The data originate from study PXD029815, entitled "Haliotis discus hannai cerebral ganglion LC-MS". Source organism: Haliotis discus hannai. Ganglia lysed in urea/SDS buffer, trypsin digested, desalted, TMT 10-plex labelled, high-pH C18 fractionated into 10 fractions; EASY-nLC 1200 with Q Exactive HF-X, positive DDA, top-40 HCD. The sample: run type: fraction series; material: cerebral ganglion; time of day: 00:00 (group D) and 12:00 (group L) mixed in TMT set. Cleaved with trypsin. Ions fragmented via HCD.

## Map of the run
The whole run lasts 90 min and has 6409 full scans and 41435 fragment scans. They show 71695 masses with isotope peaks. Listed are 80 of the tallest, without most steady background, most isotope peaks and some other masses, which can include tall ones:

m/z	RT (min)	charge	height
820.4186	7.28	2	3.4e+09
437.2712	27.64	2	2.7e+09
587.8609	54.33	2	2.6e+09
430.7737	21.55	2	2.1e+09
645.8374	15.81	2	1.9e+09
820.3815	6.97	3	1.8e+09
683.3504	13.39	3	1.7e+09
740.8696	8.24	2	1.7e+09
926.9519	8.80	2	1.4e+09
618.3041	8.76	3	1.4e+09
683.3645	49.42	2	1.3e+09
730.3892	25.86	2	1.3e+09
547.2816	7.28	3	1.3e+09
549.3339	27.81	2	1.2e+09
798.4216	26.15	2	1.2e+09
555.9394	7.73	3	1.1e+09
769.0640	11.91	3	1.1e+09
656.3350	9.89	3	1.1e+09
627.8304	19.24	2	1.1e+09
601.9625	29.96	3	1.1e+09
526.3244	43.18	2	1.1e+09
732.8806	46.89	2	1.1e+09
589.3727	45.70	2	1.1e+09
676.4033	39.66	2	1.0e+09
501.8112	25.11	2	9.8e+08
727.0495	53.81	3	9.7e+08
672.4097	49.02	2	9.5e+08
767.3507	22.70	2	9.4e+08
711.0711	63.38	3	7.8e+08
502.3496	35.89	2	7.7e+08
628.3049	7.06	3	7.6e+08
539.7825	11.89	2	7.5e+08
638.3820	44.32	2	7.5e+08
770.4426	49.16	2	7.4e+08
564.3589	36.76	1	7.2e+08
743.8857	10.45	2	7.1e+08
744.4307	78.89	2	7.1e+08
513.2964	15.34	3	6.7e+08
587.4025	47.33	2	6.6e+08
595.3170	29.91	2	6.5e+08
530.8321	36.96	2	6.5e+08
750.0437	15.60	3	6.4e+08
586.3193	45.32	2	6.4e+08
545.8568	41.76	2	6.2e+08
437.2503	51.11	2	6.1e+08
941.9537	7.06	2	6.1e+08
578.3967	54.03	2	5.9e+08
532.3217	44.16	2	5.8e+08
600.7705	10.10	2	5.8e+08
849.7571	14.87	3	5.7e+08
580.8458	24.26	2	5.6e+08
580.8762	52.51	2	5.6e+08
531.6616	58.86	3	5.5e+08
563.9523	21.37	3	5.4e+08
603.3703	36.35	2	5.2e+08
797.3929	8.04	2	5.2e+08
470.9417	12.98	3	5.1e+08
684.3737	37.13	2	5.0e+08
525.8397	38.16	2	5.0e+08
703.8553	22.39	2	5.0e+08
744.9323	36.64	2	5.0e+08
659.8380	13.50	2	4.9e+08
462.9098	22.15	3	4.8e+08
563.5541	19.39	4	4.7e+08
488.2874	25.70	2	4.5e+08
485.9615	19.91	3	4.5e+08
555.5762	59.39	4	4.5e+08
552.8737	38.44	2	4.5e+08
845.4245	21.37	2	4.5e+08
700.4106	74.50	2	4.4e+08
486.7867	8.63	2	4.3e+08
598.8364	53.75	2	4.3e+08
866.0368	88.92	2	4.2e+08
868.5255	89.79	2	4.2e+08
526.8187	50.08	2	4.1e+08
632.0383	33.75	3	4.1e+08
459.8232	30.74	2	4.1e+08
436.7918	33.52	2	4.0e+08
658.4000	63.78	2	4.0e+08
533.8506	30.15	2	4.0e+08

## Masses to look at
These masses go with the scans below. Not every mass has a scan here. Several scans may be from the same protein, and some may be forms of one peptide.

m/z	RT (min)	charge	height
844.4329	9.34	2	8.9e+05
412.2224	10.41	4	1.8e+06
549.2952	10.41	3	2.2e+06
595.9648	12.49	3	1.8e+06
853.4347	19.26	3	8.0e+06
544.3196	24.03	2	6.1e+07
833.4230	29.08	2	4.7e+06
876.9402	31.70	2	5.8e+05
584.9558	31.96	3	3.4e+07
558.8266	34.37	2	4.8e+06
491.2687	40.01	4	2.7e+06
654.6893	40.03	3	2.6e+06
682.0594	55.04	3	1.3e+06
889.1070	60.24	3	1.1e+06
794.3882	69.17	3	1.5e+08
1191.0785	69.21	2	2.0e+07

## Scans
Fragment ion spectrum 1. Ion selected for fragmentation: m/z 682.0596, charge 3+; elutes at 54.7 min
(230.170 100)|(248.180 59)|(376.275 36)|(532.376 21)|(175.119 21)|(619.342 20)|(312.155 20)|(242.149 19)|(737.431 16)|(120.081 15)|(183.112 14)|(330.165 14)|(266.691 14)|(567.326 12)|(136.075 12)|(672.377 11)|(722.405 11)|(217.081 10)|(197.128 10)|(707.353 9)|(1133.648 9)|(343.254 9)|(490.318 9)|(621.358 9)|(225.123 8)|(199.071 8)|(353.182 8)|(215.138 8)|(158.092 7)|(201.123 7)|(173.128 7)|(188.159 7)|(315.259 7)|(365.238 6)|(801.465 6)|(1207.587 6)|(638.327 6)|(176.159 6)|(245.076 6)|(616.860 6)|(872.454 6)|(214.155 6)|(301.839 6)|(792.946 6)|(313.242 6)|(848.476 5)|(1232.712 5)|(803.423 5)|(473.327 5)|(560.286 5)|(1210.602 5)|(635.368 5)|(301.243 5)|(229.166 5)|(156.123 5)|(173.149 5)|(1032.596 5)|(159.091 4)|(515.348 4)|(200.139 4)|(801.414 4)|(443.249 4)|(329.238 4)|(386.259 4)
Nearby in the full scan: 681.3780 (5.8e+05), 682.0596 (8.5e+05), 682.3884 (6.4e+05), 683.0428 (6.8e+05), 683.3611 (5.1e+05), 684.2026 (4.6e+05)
Top candidate: LSELQIQVTALSNDK[+229.1629]R
Confidence: very strong, 99%
Annotation:
175.12	y1
532.38	y2
266.69	y2^2
848.48	y5
1032.60	y7
1133.65	y8
567.33	y8^2
1232.71	y9
616.86	y9^2
737.43	y11^2
801.47	y12^2
201.12	b2
330.17	b3
443.25	b4
158.09	y1-17
515.35	y2-17
672.38	y10-17^2
792.95	y12-17^2
183.11	b2-18
312.16	b3-18
173.13	a2
230.17	tag ion

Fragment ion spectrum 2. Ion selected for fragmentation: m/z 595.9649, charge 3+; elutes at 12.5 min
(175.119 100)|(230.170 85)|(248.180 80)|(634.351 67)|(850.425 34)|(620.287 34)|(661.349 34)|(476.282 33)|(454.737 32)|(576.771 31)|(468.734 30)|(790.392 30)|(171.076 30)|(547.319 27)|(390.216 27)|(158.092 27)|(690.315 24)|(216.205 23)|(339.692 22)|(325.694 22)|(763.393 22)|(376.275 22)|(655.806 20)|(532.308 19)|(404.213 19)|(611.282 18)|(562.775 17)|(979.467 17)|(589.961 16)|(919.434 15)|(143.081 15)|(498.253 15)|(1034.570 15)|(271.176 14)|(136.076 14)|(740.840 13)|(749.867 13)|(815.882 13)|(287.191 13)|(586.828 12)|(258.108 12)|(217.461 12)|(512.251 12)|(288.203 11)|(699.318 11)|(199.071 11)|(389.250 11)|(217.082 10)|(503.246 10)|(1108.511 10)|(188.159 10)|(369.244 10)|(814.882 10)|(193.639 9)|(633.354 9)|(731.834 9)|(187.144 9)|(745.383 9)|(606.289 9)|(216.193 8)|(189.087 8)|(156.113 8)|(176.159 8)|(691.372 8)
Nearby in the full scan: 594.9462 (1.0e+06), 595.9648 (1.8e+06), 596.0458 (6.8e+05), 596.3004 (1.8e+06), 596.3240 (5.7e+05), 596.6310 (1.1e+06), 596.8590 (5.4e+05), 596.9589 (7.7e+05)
Top candidate: [+229.1629]-RYEEESESASTLR
Confidence: very strong, 99%
Annotation:
175.12	y1
288.20	y2
389.25	y3
476.28	y4
547.32	y5
634.35	y6
763.39	y7
850.43	y8
979.47	y9
1108.51	y10
193.64	b1^2
339.69	b3^2
404.21	b4^2
468.73	b5^2
512.25	b6^2
576.77	b7^2
620.29	b8^2
655.81	b9^2
699.32	b10^2
158.09	y1-17
271.18	y2-17
745.38	y7-18
532.31	b2-17
661.35	b3-17
790.39	b4-17
919.43	b5-17
503.25	b6-18^2
611.28	b8-18^2
690.32	b10-18^2
740.84	b11-18^2
589.96	precursor-18^3
171.08	internal ST-18
189.09	internal ST
199.07	internal ES-18
217.08	internal ES
136.08	imm. Y
230.17	tag ion

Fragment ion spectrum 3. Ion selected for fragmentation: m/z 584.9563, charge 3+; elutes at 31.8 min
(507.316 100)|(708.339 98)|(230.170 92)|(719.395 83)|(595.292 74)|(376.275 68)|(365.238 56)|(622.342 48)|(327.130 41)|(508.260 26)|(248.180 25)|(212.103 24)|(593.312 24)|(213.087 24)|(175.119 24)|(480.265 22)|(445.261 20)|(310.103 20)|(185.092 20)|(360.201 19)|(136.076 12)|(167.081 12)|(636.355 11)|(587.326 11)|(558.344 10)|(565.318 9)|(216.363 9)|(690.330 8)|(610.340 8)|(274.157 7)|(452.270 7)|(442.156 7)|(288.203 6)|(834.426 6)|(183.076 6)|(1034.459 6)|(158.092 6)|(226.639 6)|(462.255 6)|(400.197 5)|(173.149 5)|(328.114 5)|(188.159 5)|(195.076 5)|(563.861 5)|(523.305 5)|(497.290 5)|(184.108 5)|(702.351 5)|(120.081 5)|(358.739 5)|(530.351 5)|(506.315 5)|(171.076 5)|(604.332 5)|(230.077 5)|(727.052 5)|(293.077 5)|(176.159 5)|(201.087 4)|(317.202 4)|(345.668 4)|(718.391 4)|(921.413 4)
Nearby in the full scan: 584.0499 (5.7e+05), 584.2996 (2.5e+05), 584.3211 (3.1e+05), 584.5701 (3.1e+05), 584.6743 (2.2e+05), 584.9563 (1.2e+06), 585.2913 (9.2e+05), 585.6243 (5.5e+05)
Top candidate: [+229.1629]-SQLQSDYDNLNAR
Confidence: weak, 60%
Annotation:
175.12	y1
360.20	y3
587.33	y5
702.35	y6
317.20	b1
445.26	b2
558.34	b3
158.09	y1-17
530.35	a3
136.08	imm. Y
230.17	tag ion

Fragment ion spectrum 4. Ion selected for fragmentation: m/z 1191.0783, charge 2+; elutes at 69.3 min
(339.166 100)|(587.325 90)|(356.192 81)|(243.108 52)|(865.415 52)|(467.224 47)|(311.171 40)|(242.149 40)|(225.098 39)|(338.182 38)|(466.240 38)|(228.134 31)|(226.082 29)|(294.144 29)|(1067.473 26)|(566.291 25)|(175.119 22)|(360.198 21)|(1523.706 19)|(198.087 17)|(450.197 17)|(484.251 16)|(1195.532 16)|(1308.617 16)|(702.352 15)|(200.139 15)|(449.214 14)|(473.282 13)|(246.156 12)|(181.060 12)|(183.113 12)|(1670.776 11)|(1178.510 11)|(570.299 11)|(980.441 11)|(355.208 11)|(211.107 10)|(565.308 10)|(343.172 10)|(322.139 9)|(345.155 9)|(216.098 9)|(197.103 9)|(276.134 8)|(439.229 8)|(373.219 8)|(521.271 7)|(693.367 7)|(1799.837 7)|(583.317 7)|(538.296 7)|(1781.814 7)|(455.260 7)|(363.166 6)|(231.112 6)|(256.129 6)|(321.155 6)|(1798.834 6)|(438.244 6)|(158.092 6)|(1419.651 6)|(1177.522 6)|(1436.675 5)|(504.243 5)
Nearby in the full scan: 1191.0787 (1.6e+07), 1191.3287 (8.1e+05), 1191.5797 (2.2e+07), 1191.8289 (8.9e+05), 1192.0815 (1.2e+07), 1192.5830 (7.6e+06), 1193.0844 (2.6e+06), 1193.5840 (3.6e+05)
Top candidate: QNLQVQFSQLQSDYDNLNAR
Confidence: very strong, 99%
Annotation:
175.12	y1
246.16	y2
360.20	y3
473.28	y4
587.33	y5
702.35	y6
865.42	y7
980.44	y8
1067.47	y9
1195.53	y10
1308.62	y11
1436.68	y12
1523.71	y13
1670.78	y14
1798.83	y15
243.11	b2
356.19	b3
484.25	b4
583.32	b5
158.09	y1-17
343.17	y3-17
570.30	y5-17
1177.52	y10-18
1178.51	y10-17
1419.65	y12-17
1781.81	y15-17
225.10	b2-18
226.08	b2-17
338.18	b3-18
339.17	b3-17
466.24	b4-18
467.22	b4-17
565.31	b5-18
566.29	b5-17
693.37	b6-18
198.09	internal SQ-18
200.14	internal NL-28
216.10	internal SQ
228.13	internal NL
242.15	internal LQ
276.13	internal QF
345.16	internal QFS-18
363.17	internal QFS
455.26	internal NLQV
1799.84	y15 iso1

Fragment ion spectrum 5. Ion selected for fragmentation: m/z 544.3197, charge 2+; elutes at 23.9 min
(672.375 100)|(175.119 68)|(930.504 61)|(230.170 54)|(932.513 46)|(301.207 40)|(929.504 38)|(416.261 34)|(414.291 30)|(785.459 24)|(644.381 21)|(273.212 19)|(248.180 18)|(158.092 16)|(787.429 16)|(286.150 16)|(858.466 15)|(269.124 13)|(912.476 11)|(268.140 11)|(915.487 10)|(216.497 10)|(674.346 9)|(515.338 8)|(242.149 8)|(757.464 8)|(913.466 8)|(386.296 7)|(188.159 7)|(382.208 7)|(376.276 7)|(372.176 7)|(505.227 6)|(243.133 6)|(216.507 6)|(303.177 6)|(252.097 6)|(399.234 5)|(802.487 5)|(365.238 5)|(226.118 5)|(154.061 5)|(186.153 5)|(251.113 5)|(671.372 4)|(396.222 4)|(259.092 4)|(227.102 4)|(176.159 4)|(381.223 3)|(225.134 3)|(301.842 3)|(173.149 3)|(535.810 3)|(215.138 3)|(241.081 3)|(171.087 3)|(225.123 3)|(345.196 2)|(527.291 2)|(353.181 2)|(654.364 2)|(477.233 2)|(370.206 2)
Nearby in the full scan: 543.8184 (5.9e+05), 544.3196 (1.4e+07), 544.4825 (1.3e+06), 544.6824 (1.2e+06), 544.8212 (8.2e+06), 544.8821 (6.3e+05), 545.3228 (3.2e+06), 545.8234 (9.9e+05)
Top candidate: [+229.1629]-AIEELQR
Confidence: strong, 90%
Annotation:
175.12	y1
303.18	y2
416.26	y3
674.35	y5
787.43	y6
301.21	b1
414.29	b2
672.38	b4
785.46	b5
158.09	y1-17
286.15	y2-17
399.23	y3-17
527.29	y4-18
654.36	b4-18
273.21	a1
386.30	a2
515.34	a3
644.38	a4
757.46	a5
535.81	precursor-17^2
215.14	internal IE-28
225.12	internal IE-18
241.08	internal EE-18
242.15	internal LQ
243.13	internal IE
259.09	internal EE
372.18	internal IEE
230.17	tag ion

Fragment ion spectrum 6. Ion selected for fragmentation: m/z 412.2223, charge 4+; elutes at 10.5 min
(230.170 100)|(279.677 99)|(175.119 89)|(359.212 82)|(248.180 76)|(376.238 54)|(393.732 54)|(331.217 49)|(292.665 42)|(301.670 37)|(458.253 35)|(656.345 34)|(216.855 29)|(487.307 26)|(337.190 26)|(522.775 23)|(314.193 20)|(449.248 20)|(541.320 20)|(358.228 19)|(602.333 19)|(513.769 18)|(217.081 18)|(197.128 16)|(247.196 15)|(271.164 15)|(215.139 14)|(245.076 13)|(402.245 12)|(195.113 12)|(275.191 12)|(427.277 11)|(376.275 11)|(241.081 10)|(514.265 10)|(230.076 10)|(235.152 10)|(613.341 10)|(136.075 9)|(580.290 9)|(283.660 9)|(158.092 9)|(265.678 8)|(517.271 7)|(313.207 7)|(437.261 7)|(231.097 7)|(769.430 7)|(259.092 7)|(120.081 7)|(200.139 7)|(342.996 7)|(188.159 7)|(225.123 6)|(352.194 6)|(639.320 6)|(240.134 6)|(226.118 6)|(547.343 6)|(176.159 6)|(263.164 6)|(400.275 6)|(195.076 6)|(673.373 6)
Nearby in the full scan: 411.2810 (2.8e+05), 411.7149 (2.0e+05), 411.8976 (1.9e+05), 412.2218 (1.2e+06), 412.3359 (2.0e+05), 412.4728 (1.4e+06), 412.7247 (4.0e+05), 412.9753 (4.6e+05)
Top candidate: EK[+229.1629]DEEIDNIRR
Confidence: very strong, 99%
Annotation:
175.12	y1
331.22	y2
279.68	y4^2
673.37	y5
337.19	y5^2
393.73	y6^2
458.25	y7^2
522.78	y8^2
580.29	y9^2
487.31	b2
602.33	b3
301.67	b3^2
158.09	y1-17
313.21	y2-18
314.19	y2-17
427.28	y3-17
541.32	y4-17
271.16	y4-17^2
656.35	y5-17
769.43	y6-17
449.25	y7-18^2
513.77	y8-18^2
514.27	y8-17^2
235.15	b2-18^2
292.67	b3-18^2
217.08	internal DE-28
230.08	internal DN
231.10	internal EE-28
241.08	internal EE-18
245.08	internal DE
259.09	internal EE
230.17	tag ion

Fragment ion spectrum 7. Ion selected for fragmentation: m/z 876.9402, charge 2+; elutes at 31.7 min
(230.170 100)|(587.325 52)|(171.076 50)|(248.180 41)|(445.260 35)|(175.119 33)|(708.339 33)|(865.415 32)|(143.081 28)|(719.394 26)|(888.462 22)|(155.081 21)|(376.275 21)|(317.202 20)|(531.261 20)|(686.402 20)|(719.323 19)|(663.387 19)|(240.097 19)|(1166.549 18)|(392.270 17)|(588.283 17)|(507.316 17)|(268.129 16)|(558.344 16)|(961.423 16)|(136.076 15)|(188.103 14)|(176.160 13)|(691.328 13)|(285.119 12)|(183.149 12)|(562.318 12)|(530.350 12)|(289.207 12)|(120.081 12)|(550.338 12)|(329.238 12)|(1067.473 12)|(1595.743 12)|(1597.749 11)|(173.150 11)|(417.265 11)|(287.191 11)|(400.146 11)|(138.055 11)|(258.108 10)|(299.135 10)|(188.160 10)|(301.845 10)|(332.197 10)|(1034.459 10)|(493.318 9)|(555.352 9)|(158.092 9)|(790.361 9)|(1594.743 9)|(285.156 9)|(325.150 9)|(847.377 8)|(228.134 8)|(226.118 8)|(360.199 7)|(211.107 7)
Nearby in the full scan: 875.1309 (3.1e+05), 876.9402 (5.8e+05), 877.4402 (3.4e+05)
Against scan 4, this peptide measures about 628.28 Da lighter. The peaks in common include that scan's y1, y3, y5, y7 and y9.
Top candidate: [+229.1629]-SQLQSDYDNLNAR
Confidence: very strong, 99%
Annotation:
175.12	y1
360.20	y3
587.33	y5
865.42	y7
1067.47	y9
317.20	b1
445.26	b2
558.34	b3
686.40	b4
888.46	b6
1166.55	b8
158.09	y1-17
289.21	a1
417.27	a2
530.35	a3
136.08	imm. Y
230.17	tag ion

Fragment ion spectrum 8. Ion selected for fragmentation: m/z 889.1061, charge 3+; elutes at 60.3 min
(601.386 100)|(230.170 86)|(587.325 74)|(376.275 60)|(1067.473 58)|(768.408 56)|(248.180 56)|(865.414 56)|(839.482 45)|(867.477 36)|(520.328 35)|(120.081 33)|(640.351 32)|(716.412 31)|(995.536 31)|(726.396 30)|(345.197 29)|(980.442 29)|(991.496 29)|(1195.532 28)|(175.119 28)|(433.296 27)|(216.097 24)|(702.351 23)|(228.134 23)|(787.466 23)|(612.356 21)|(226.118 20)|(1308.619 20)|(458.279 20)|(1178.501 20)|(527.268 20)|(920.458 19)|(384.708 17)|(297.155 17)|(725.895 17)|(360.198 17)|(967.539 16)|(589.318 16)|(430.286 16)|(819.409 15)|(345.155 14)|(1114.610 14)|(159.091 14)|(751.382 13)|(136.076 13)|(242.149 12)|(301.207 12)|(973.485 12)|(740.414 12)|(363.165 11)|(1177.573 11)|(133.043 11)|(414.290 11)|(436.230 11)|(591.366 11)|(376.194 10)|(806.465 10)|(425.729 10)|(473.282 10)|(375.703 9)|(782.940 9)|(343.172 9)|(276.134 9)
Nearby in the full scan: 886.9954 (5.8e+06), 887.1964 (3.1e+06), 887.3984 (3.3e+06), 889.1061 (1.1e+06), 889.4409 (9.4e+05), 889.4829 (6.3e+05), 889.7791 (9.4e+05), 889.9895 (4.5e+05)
Against scan 4, the neutral mass is about 284.15 Da heavier. The peaks in common include that scan's y4, y5, y6, y7, y8, y9, y10 and y11. Shifted by that mass: scan 4's b2 to 527.27 (b4 here), b3 to 640.35 (b5 here), b4 to 768.41 (b6 here), b5 to 867.48 (b7 here).
Top candidate: QRQNLQVQFSQLQSDYDNLNAR
Confidence: very strong, 99%
Annotation:
175.12	y1
360.20	y3
473.28	y4
587.33	y5
702.35	y6
865.41	y7
980.44	y8
1067.47	y9
1195.53	y10
1308.62	y11
527.27	b4
640.35	b5
768.41	b6
384.71	b6^2
867.48	b7
995.54	b8
343.17	y3-17
1178.50	y10-17
751.38	b6-17
375.70	b6-18^2
376.19	b6-17^2
425.73	b7-17^2
973.49	b16-18^2
612.36	a5
740.41	a6
839.48	a7
967.54	a8
216.10	internal SQ
228.13	internal NL
242.15	internal LQ
276.13	internal QF
345.16	internal QFS-18
363.17	internal QFS
120.08	imm. F
136.08	imm. Y

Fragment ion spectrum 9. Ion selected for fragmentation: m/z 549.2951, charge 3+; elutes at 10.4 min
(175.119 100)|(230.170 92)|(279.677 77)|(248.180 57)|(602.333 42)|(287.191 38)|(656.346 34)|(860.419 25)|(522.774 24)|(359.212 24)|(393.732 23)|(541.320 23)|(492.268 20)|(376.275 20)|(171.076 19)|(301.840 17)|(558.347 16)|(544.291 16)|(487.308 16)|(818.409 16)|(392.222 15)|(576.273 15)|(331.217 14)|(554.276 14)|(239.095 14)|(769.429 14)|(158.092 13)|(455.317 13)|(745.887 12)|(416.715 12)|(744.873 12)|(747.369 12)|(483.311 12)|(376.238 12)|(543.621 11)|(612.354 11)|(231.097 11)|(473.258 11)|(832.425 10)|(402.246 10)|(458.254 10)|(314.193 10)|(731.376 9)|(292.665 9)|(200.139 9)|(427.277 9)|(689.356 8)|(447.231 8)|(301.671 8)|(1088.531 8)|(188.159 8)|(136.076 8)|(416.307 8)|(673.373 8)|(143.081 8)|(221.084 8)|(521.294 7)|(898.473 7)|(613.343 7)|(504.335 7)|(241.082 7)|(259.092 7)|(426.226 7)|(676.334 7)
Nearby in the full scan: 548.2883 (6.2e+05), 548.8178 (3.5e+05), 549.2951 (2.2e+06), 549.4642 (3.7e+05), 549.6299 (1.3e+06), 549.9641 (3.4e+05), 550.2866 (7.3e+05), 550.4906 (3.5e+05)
Same neutral mass as scan 6, in a different charge state and at about the same time. Shared peaks include that scan's b3^2, y1, y2, y4^2, y5, y6^2, y7^2 and y8^2.
Top candidate: EK[+229.1629]DEEIDNIRR
Confidence: very strong, 99%
Annotation:
175.12	y1
331.22	y2
558.35	y4
279.68	y4^2
673.37	y5
393.73	y6^2
458.25	y7^2
522.77	y8^2
487.31	b2
602.33	b3
301.67	b3^2
731.38	b4
860.42	b5
1088.53	b7
158.09	y1-17
314.19	y2-17
427.28	y3-17
541.32	y4-17
656.35	y5-17
769.43	y6-17
898.47	y7-17
292.67	b3-18^2
832.43	a5
543.62	precursor-17^3
231.10	internal EE-28
241.08	internal EE-18
259.09	internal EE
230.17	tag ion

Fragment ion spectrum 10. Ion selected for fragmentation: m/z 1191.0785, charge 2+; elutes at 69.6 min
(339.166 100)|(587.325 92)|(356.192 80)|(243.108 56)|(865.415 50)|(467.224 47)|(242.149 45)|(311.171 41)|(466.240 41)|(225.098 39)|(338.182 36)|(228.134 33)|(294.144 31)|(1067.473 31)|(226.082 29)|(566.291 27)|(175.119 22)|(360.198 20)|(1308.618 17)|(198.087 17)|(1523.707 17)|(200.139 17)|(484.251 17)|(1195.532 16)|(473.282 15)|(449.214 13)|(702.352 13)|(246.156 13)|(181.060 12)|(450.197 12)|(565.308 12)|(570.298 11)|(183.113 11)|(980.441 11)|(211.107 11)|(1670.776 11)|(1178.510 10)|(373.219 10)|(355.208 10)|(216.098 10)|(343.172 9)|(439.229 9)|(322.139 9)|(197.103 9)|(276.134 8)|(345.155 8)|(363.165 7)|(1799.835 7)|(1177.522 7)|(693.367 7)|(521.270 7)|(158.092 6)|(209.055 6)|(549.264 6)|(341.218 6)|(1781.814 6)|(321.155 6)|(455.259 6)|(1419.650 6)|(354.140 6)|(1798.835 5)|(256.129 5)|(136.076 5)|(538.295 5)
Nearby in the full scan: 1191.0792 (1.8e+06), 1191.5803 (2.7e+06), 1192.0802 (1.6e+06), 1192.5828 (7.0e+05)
Same precursor as scan 4 and at about the same time. Recurring here: scan 4's y7, y8, y9, y10, y11, y13, y14 and y15.
Top candidate: QNLQVQFSQLQSDYDNLNAR
Confidence: very strong, 99%
Annotation:
175.12	y1
246.16	y2
360.20	y3
473.28	y4
587.33	y5
702.35	y6
865.42	y7
980.44	y8
1067.47	y9
1195.53	y10
1308.62	y11
1523.71	y13
1670.78	y14
1798.84	y15
243.11	b2
356.19	b3
484.25	b4
158.09	y1-17
343.17	y3-17
570.30	y5-17
1177.52	y10-18
1178.51	y10-17
1419.65	y12-17
1781.81	y15-17
225.10	b2-18
226.08	b2-17
338.18	b3-18
339.17	b3-17
466.24	b4-18
467.22	b4-17
565.31	b5-18
566.29	b5-17
693.37	b6-18
198.09	internal SQ-18
200.14	internal NL-28
216.10	internal SQ
228.13	internal NL
242.15	internal LQ
276.13	internal QF
341.22	internal LQV
345.16	internal QFS-18
363.17	internal QFS
455.26	internal NLQV
136.08	imm. Y
1799.84	y15 iso1

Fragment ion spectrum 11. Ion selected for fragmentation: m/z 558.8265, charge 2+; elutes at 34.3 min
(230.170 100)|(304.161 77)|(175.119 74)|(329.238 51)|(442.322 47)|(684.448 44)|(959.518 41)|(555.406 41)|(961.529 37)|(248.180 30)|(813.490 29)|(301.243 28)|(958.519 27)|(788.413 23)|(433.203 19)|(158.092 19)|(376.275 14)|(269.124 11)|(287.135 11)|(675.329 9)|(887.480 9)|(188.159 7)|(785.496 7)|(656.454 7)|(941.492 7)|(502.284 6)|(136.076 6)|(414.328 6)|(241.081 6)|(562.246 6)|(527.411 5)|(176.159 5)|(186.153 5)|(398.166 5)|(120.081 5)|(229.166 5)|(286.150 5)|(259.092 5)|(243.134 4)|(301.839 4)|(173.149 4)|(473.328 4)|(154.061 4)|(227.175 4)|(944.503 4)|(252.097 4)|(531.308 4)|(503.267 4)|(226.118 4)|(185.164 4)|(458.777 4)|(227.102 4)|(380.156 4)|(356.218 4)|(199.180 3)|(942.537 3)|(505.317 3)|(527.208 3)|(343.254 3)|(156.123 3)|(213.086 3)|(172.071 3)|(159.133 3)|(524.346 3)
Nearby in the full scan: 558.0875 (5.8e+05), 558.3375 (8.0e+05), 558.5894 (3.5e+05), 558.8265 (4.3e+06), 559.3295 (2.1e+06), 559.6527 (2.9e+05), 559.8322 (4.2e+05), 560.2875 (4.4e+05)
Top candidate: [+229.1629]-VLLEEER
Confidence: very strong, 99%
Annotation:
175.12	y1
304.16	y2
433.20	y3
562.25	y4
675.33	y5
788.41	y6
329.24	b1
442.32	b2
555.41	b3
684.45	b4
813.49	b5
942.54	b6
158.09	y1-17
286.15	y2-18
287.14	y2-17
301.24	a1
414.33	a2
527.41	a3
656.45	a4
785.50	a5
199.18	internal LL-28
227.18	internal LL
241.08	internal EE-18
243.13	internal LE
259.09	internal EE
356.22	internal LLE
230.17	tag ion

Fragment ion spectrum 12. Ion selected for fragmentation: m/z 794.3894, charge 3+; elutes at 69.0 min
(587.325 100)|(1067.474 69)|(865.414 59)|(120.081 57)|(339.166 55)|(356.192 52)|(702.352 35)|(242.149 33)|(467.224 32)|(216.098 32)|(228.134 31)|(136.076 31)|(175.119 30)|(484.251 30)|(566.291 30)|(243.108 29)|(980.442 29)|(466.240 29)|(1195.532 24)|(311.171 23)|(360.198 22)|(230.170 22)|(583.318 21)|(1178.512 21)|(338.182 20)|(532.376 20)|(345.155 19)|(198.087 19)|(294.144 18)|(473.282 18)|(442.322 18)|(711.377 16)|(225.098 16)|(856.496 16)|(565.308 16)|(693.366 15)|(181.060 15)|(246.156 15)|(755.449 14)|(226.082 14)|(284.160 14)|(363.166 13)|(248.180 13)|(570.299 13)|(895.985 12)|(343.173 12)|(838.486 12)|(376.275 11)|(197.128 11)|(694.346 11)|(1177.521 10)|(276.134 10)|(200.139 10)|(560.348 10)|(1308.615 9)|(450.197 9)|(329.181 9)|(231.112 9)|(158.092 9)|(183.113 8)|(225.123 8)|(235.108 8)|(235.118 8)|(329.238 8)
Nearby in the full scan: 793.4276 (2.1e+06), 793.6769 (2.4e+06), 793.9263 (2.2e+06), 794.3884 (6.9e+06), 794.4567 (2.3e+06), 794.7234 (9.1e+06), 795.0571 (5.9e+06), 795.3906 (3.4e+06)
The same neutral mass as scan 10, in a different charge state. Recurring here: that scan's y4, y5, y6, y7, y8, y9, y10 and y11.
Top candidate: QNLQVQFSQLQSDYDNLNAR
Confidence: very strong, 99%
Annotation:
175.12	y1
246.16	y2
360.20	y3
473.28	y4
587.33	y5
702.35	y6
865.41	y7
980.44	y8
1067.47	y9
1195.53	y10
1308.62	y11
243.11	b2
356.19	b3
484.25	b4
583.32	b5
711.38	b6
158.09	y1-17
343.17	y3-17
570.30	y5-17
1177.52	y10-18
1178.51	y10-17
225.10	b2-18
226.08	b2-17
338.18	b3-18
339.17	b3-17
466.24	b4-18
467.22	b4-17
565.31	b5-18
566.29	b5-17
693.37	b6-18
694.35	b6-17
198.09	internal SQ-18
200.14	internal NL-28
216.10	internal SQ
228.13	internal NL
235.11	internal FS
242.15	internal LQ
276.13	internal QF
311.17	internal SQL-18
329.18	internal SQL
345.16	internal QFS-18
363.17	internal QFS
120.08	imm. F
136.08	imm. Y

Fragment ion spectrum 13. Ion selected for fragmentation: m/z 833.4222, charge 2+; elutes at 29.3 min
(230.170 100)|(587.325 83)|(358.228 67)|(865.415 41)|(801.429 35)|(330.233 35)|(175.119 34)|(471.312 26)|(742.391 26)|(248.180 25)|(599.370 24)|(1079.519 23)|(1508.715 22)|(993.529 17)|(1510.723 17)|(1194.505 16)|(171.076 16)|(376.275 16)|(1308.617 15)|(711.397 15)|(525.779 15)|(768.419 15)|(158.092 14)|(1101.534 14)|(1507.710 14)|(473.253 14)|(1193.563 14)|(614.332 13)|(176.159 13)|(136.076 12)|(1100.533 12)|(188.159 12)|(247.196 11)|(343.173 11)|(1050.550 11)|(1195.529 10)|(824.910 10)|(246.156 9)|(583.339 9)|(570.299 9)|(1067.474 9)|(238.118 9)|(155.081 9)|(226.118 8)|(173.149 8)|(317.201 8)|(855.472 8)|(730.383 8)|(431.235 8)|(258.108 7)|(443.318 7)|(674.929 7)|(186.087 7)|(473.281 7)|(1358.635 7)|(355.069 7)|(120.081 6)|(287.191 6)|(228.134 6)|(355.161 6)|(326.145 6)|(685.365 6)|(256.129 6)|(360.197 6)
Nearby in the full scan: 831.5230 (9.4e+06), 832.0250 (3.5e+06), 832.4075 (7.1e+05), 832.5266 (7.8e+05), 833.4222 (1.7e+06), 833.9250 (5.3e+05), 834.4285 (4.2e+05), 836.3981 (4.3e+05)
Relative to scan 7, this peptide measures about 87.04 Da lighter. The peaks in common include scan 7's y1, y3, y5, y7 and y9. Shifted by that mass: scan 7's b2 to 358.23 (b1 here), b3 to 471.31 (b2 here), b4 to 599.37 (b3 here), b6 to 801.43 (b5 here), b8 to 1079.52 (b7 here).
Top candidate: [+229.1629]-QLQSDYDNLNAR
Confidence: very strong, 99%
Annotation:
175.12	y1
246.16	y2
360.20	y3
473.28	y4
587.33	y5
865.42	y7
1067.47	y9
1195.53	y10
1308.62	y11
358.23	b1
471.31	b2
599.37	b3
801.43	b5
1079.52	b7
1193.56	b8
158.09	y1-17
343.17	y3-17
570.30	y5-17
330.23	a1
443.32	a2
824.91	precursor-17^2
186.09	internal NA
228.13	internal NL
136.08	imm. Y
230.17	tag ion

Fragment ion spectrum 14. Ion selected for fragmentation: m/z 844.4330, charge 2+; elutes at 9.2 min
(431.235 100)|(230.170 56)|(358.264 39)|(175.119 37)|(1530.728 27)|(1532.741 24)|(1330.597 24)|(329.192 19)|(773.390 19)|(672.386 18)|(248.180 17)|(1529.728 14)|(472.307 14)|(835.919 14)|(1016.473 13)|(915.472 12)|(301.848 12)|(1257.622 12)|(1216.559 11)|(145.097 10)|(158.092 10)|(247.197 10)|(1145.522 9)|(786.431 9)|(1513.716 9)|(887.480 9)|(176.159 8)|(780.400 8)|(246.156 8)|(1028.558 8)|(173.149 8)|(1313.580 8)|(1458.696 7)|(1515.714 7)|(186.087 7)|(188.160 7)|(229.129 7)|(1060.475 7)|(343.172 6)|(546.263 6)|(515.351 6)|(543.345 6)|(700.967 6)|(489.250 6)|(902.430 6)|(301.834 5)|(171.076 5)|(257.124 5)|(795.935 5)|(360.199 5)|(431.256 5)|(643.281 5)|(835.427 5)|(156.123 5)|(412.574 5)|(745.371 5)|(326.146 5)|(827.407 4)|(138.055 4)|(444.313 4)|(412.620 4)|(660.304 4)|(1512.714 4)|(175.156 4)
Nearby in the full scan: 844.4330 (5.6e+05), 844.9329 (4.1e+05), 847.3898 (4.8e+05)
Top candidate: K[+229.1629]NAENELNDANAR
Confidence: moderate, 70%
Alternative assignments: [+229.1629]-KNAENELNDANAR [very weak, 25%]
Annotation (top candidate):
175.12	y1
246.16	y2
360.20	y3
431.24	y4
546.26	y5
660.30	y6
773.39	y7
902.43	y8
1016.47	y9
1145.52	y10
1216.56	y11
1330.60	y12
472.31	b2
543.35	b3
672.39	b4
786.43	b5
915.47	b6
1028.56	b7
1257.62	b9
158.09	y1-17
229.13	y2-17
343.17	y3-17
643.28	y6-17
1313.58	y12-17
444.31	a2
515.35	a3
887.48	a6
835.43	precursor-18^2
835.92	precursor-17^2
186.09	internal NA
257.12	internal ANA
230.17	tag ion

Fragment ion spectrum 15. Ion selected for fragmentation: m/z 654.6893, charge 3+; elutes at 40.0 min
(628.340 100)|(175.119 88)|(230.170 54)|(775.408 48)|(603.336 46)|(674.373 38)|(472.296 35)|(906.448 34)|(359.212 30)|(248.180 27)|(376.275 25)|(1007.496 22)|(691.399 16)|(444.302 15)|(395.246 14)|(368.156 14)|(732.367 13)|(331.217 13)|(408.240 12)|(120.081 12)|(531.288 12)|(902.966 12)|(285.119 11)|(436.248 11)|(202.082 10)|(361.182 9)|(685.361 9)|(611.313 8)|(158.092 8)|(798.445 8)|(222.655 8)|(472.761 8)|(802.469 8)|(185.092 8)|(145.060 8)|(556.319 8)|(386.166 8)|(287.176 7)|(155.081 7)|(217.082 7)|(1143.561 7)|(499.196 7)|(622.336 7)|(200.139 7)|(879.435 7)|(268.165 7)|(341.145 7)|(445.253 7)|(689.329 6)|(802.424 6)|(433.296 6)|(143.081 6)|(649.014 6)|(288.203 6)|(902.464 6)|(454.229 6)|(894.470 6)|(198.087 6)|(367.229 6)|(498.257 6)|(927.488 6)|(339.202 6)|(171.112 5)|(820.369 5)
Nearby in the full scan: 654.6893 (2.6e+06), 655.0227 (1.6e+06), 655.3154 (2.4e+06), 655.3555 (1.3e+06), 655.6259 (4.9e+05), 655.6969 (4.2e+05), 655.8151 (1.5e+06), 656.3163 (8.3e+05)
Top candidate: ELMAK[+229.1629]SEELEELRR
Confidence: very strong, 99%
Annotation:
175.12	y1
331.22	y2
444.30	y3
222.66	y3^2
287.18	y4^2
408.24	y6^2
472.76	y7^2
802.47	b5
445.25	b6^2
894.47	b13^2
158.09	y1-17
556.32	y4-17
685.36	y5-17
798.45	y6-17
927.49	y7-17
1143.56	y9-17
436.25	b6-18^2
649.01	precursor-17^3
230.17	tag ion

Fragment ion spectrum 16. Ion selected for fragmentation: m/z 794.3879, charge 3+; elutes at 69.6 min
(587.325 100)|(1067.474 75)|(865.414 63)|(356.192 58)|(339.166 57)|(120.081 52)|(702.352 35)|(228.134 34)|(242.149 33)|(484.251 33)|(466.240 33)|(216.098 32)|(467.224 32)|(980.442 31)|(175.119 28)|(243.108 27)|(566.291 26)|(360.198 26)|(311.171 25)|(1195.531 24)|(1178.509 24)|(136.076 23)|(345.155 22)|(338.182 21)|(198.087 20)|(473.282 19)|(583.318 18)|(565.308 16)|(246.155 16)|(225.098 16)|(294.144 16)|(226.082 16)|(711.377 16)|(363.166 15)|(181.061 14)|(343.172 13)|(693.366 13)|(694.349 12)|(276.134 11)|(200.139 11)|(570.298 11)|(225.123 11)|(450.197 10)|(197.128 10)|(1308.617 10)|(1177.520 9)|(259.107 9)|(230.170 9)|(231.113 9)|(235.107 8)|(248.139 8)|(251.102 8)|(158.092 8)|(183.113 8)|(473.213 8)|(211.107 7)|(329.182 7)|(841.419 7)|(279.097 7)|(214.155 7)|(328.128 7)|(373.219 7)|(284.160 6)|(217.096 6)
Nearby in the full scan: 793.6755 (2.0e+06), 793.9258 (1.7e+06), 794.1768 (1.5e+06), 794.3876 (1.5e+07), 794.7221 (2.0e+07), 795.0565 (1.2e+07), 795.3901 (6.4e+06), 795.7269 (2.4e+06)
Same neutral mass as scan 4, at another charge and at about the same time. The peaks in common include scan 4's y4, y5, y6, y7, y8, y9, y10 and y11.
Top candidate: QNLQVQFSQLQSDYDNLNAR
Confidence: very strong, 99%
Annotation:
175.12	y1
246.16	y2
360.20	y3
473.28	y4
587.33	y5
702.35	y6
865.41	y7
980.44	y8
1067.47	y9
1195.53	y10
1308.62	y11
243.11	b2
356.19	b3
484.25	b4
583.32	b5
711.38	b6
158.09	y1-17
343.17	y3-17
570.30	y5-17
1177.52	y10-18
1178.51	y10-17
225.10	b2-18
226.08	b2-17
338.18	b3-18
339.17	b3-17
466.24	b4-18
467.22	b4-17
565.31	b5-18
566.29	b5-17
693.37	b6-18
694.35	b6-17
841.42	b7-17
198.09	internal SQ-18
200.14	internal NL-28
214.16	internal LQ-28
216.10	internal SQ
217.10	internal FS-18
228.13	internal NL
235.11	internal FS
242.15	internal LQ
248.14	internal QF-28
251.10	internal DY-28
276.13	internal QF
279.10	internal DY
311.17	internal SQL-18
329.18	internal SQL
345.16	internal QFS-18
363.17	internal QFS
120.08	imm. F
136.08	imm. Y

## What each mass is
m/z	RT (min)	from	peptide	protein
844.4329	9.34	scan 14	K[+229.1629]NAENELNDANAR (site uncertain)	Paramyosin (A0A286QYA2)
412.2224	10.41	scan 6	EK[+229.1629]DEEIDNIRR	Paramyosin (A0A286QYA2)
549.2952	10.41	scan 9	EK[+229.1629]DEEIDNIRR	Paramyosin (A0A286QYA2)
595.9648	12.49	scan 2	[+229.1629]-RYEEESESASTLR	Paramyosin (A0A286QYA2)
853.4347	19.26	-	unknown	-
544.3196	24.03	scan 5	[+229.1629]-AIEELQR	Paramyosin (A0A286QYA2)
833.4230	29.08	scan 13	[+229.1629]-QLQSDYDNLNAR	Paramyosin (A0A286QYA2)
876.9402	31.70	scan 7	[+229.1629]-SQLQSDYDNLNAR	Paramyosin (A0A286QYA2)
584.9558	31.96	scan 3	[+229.1629]-SQLQSDYDNLNAR (uncertain)	Paramyosin (A0A286QYA2), if the peptide is right
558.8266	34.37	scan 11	[+229.1629]-VLLEEER	Paramyosin (A0A286QYA2)
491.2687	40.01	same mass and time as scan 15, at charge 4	ELMAK[+229.1629]SEELEELRR	Paramyosin (A0A286QYA2)
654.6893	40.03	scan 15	ELMAK[+229.1629]SEELEELRR	Paramyosin (A0A286QYA2)
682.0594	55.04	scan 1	LSELQIQVTALSNDK[+229.1629]R	Paramyosin (A0A286QYA2)
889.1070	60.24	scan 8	QRQNLQVQFSQLQSDYDNLNAR	Paramyosin (A0A286QYA2)
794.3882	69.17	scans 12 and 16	QNLQVQFSQLQSDYDNLNAR	Paramyosin (A0A286QYA2)
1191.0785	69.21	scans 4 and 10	QNLQVQFSQLQSDYDNLNAR	Paramyosin (A0A286QYA2)

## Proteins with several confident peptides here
- Scans 1, 2, 4, 5, 6, 7, 8, 9, 10, 11, 12, 13, 14, 15 and 16: 11 peptides of Paramyosin (A0A286QYA2, Haliotis discus). These scans cover residues 247-280, 300-313, 500-510, 515-521, 578-584 and 623-651 of its 860 residues. Scan 3 may belong here too.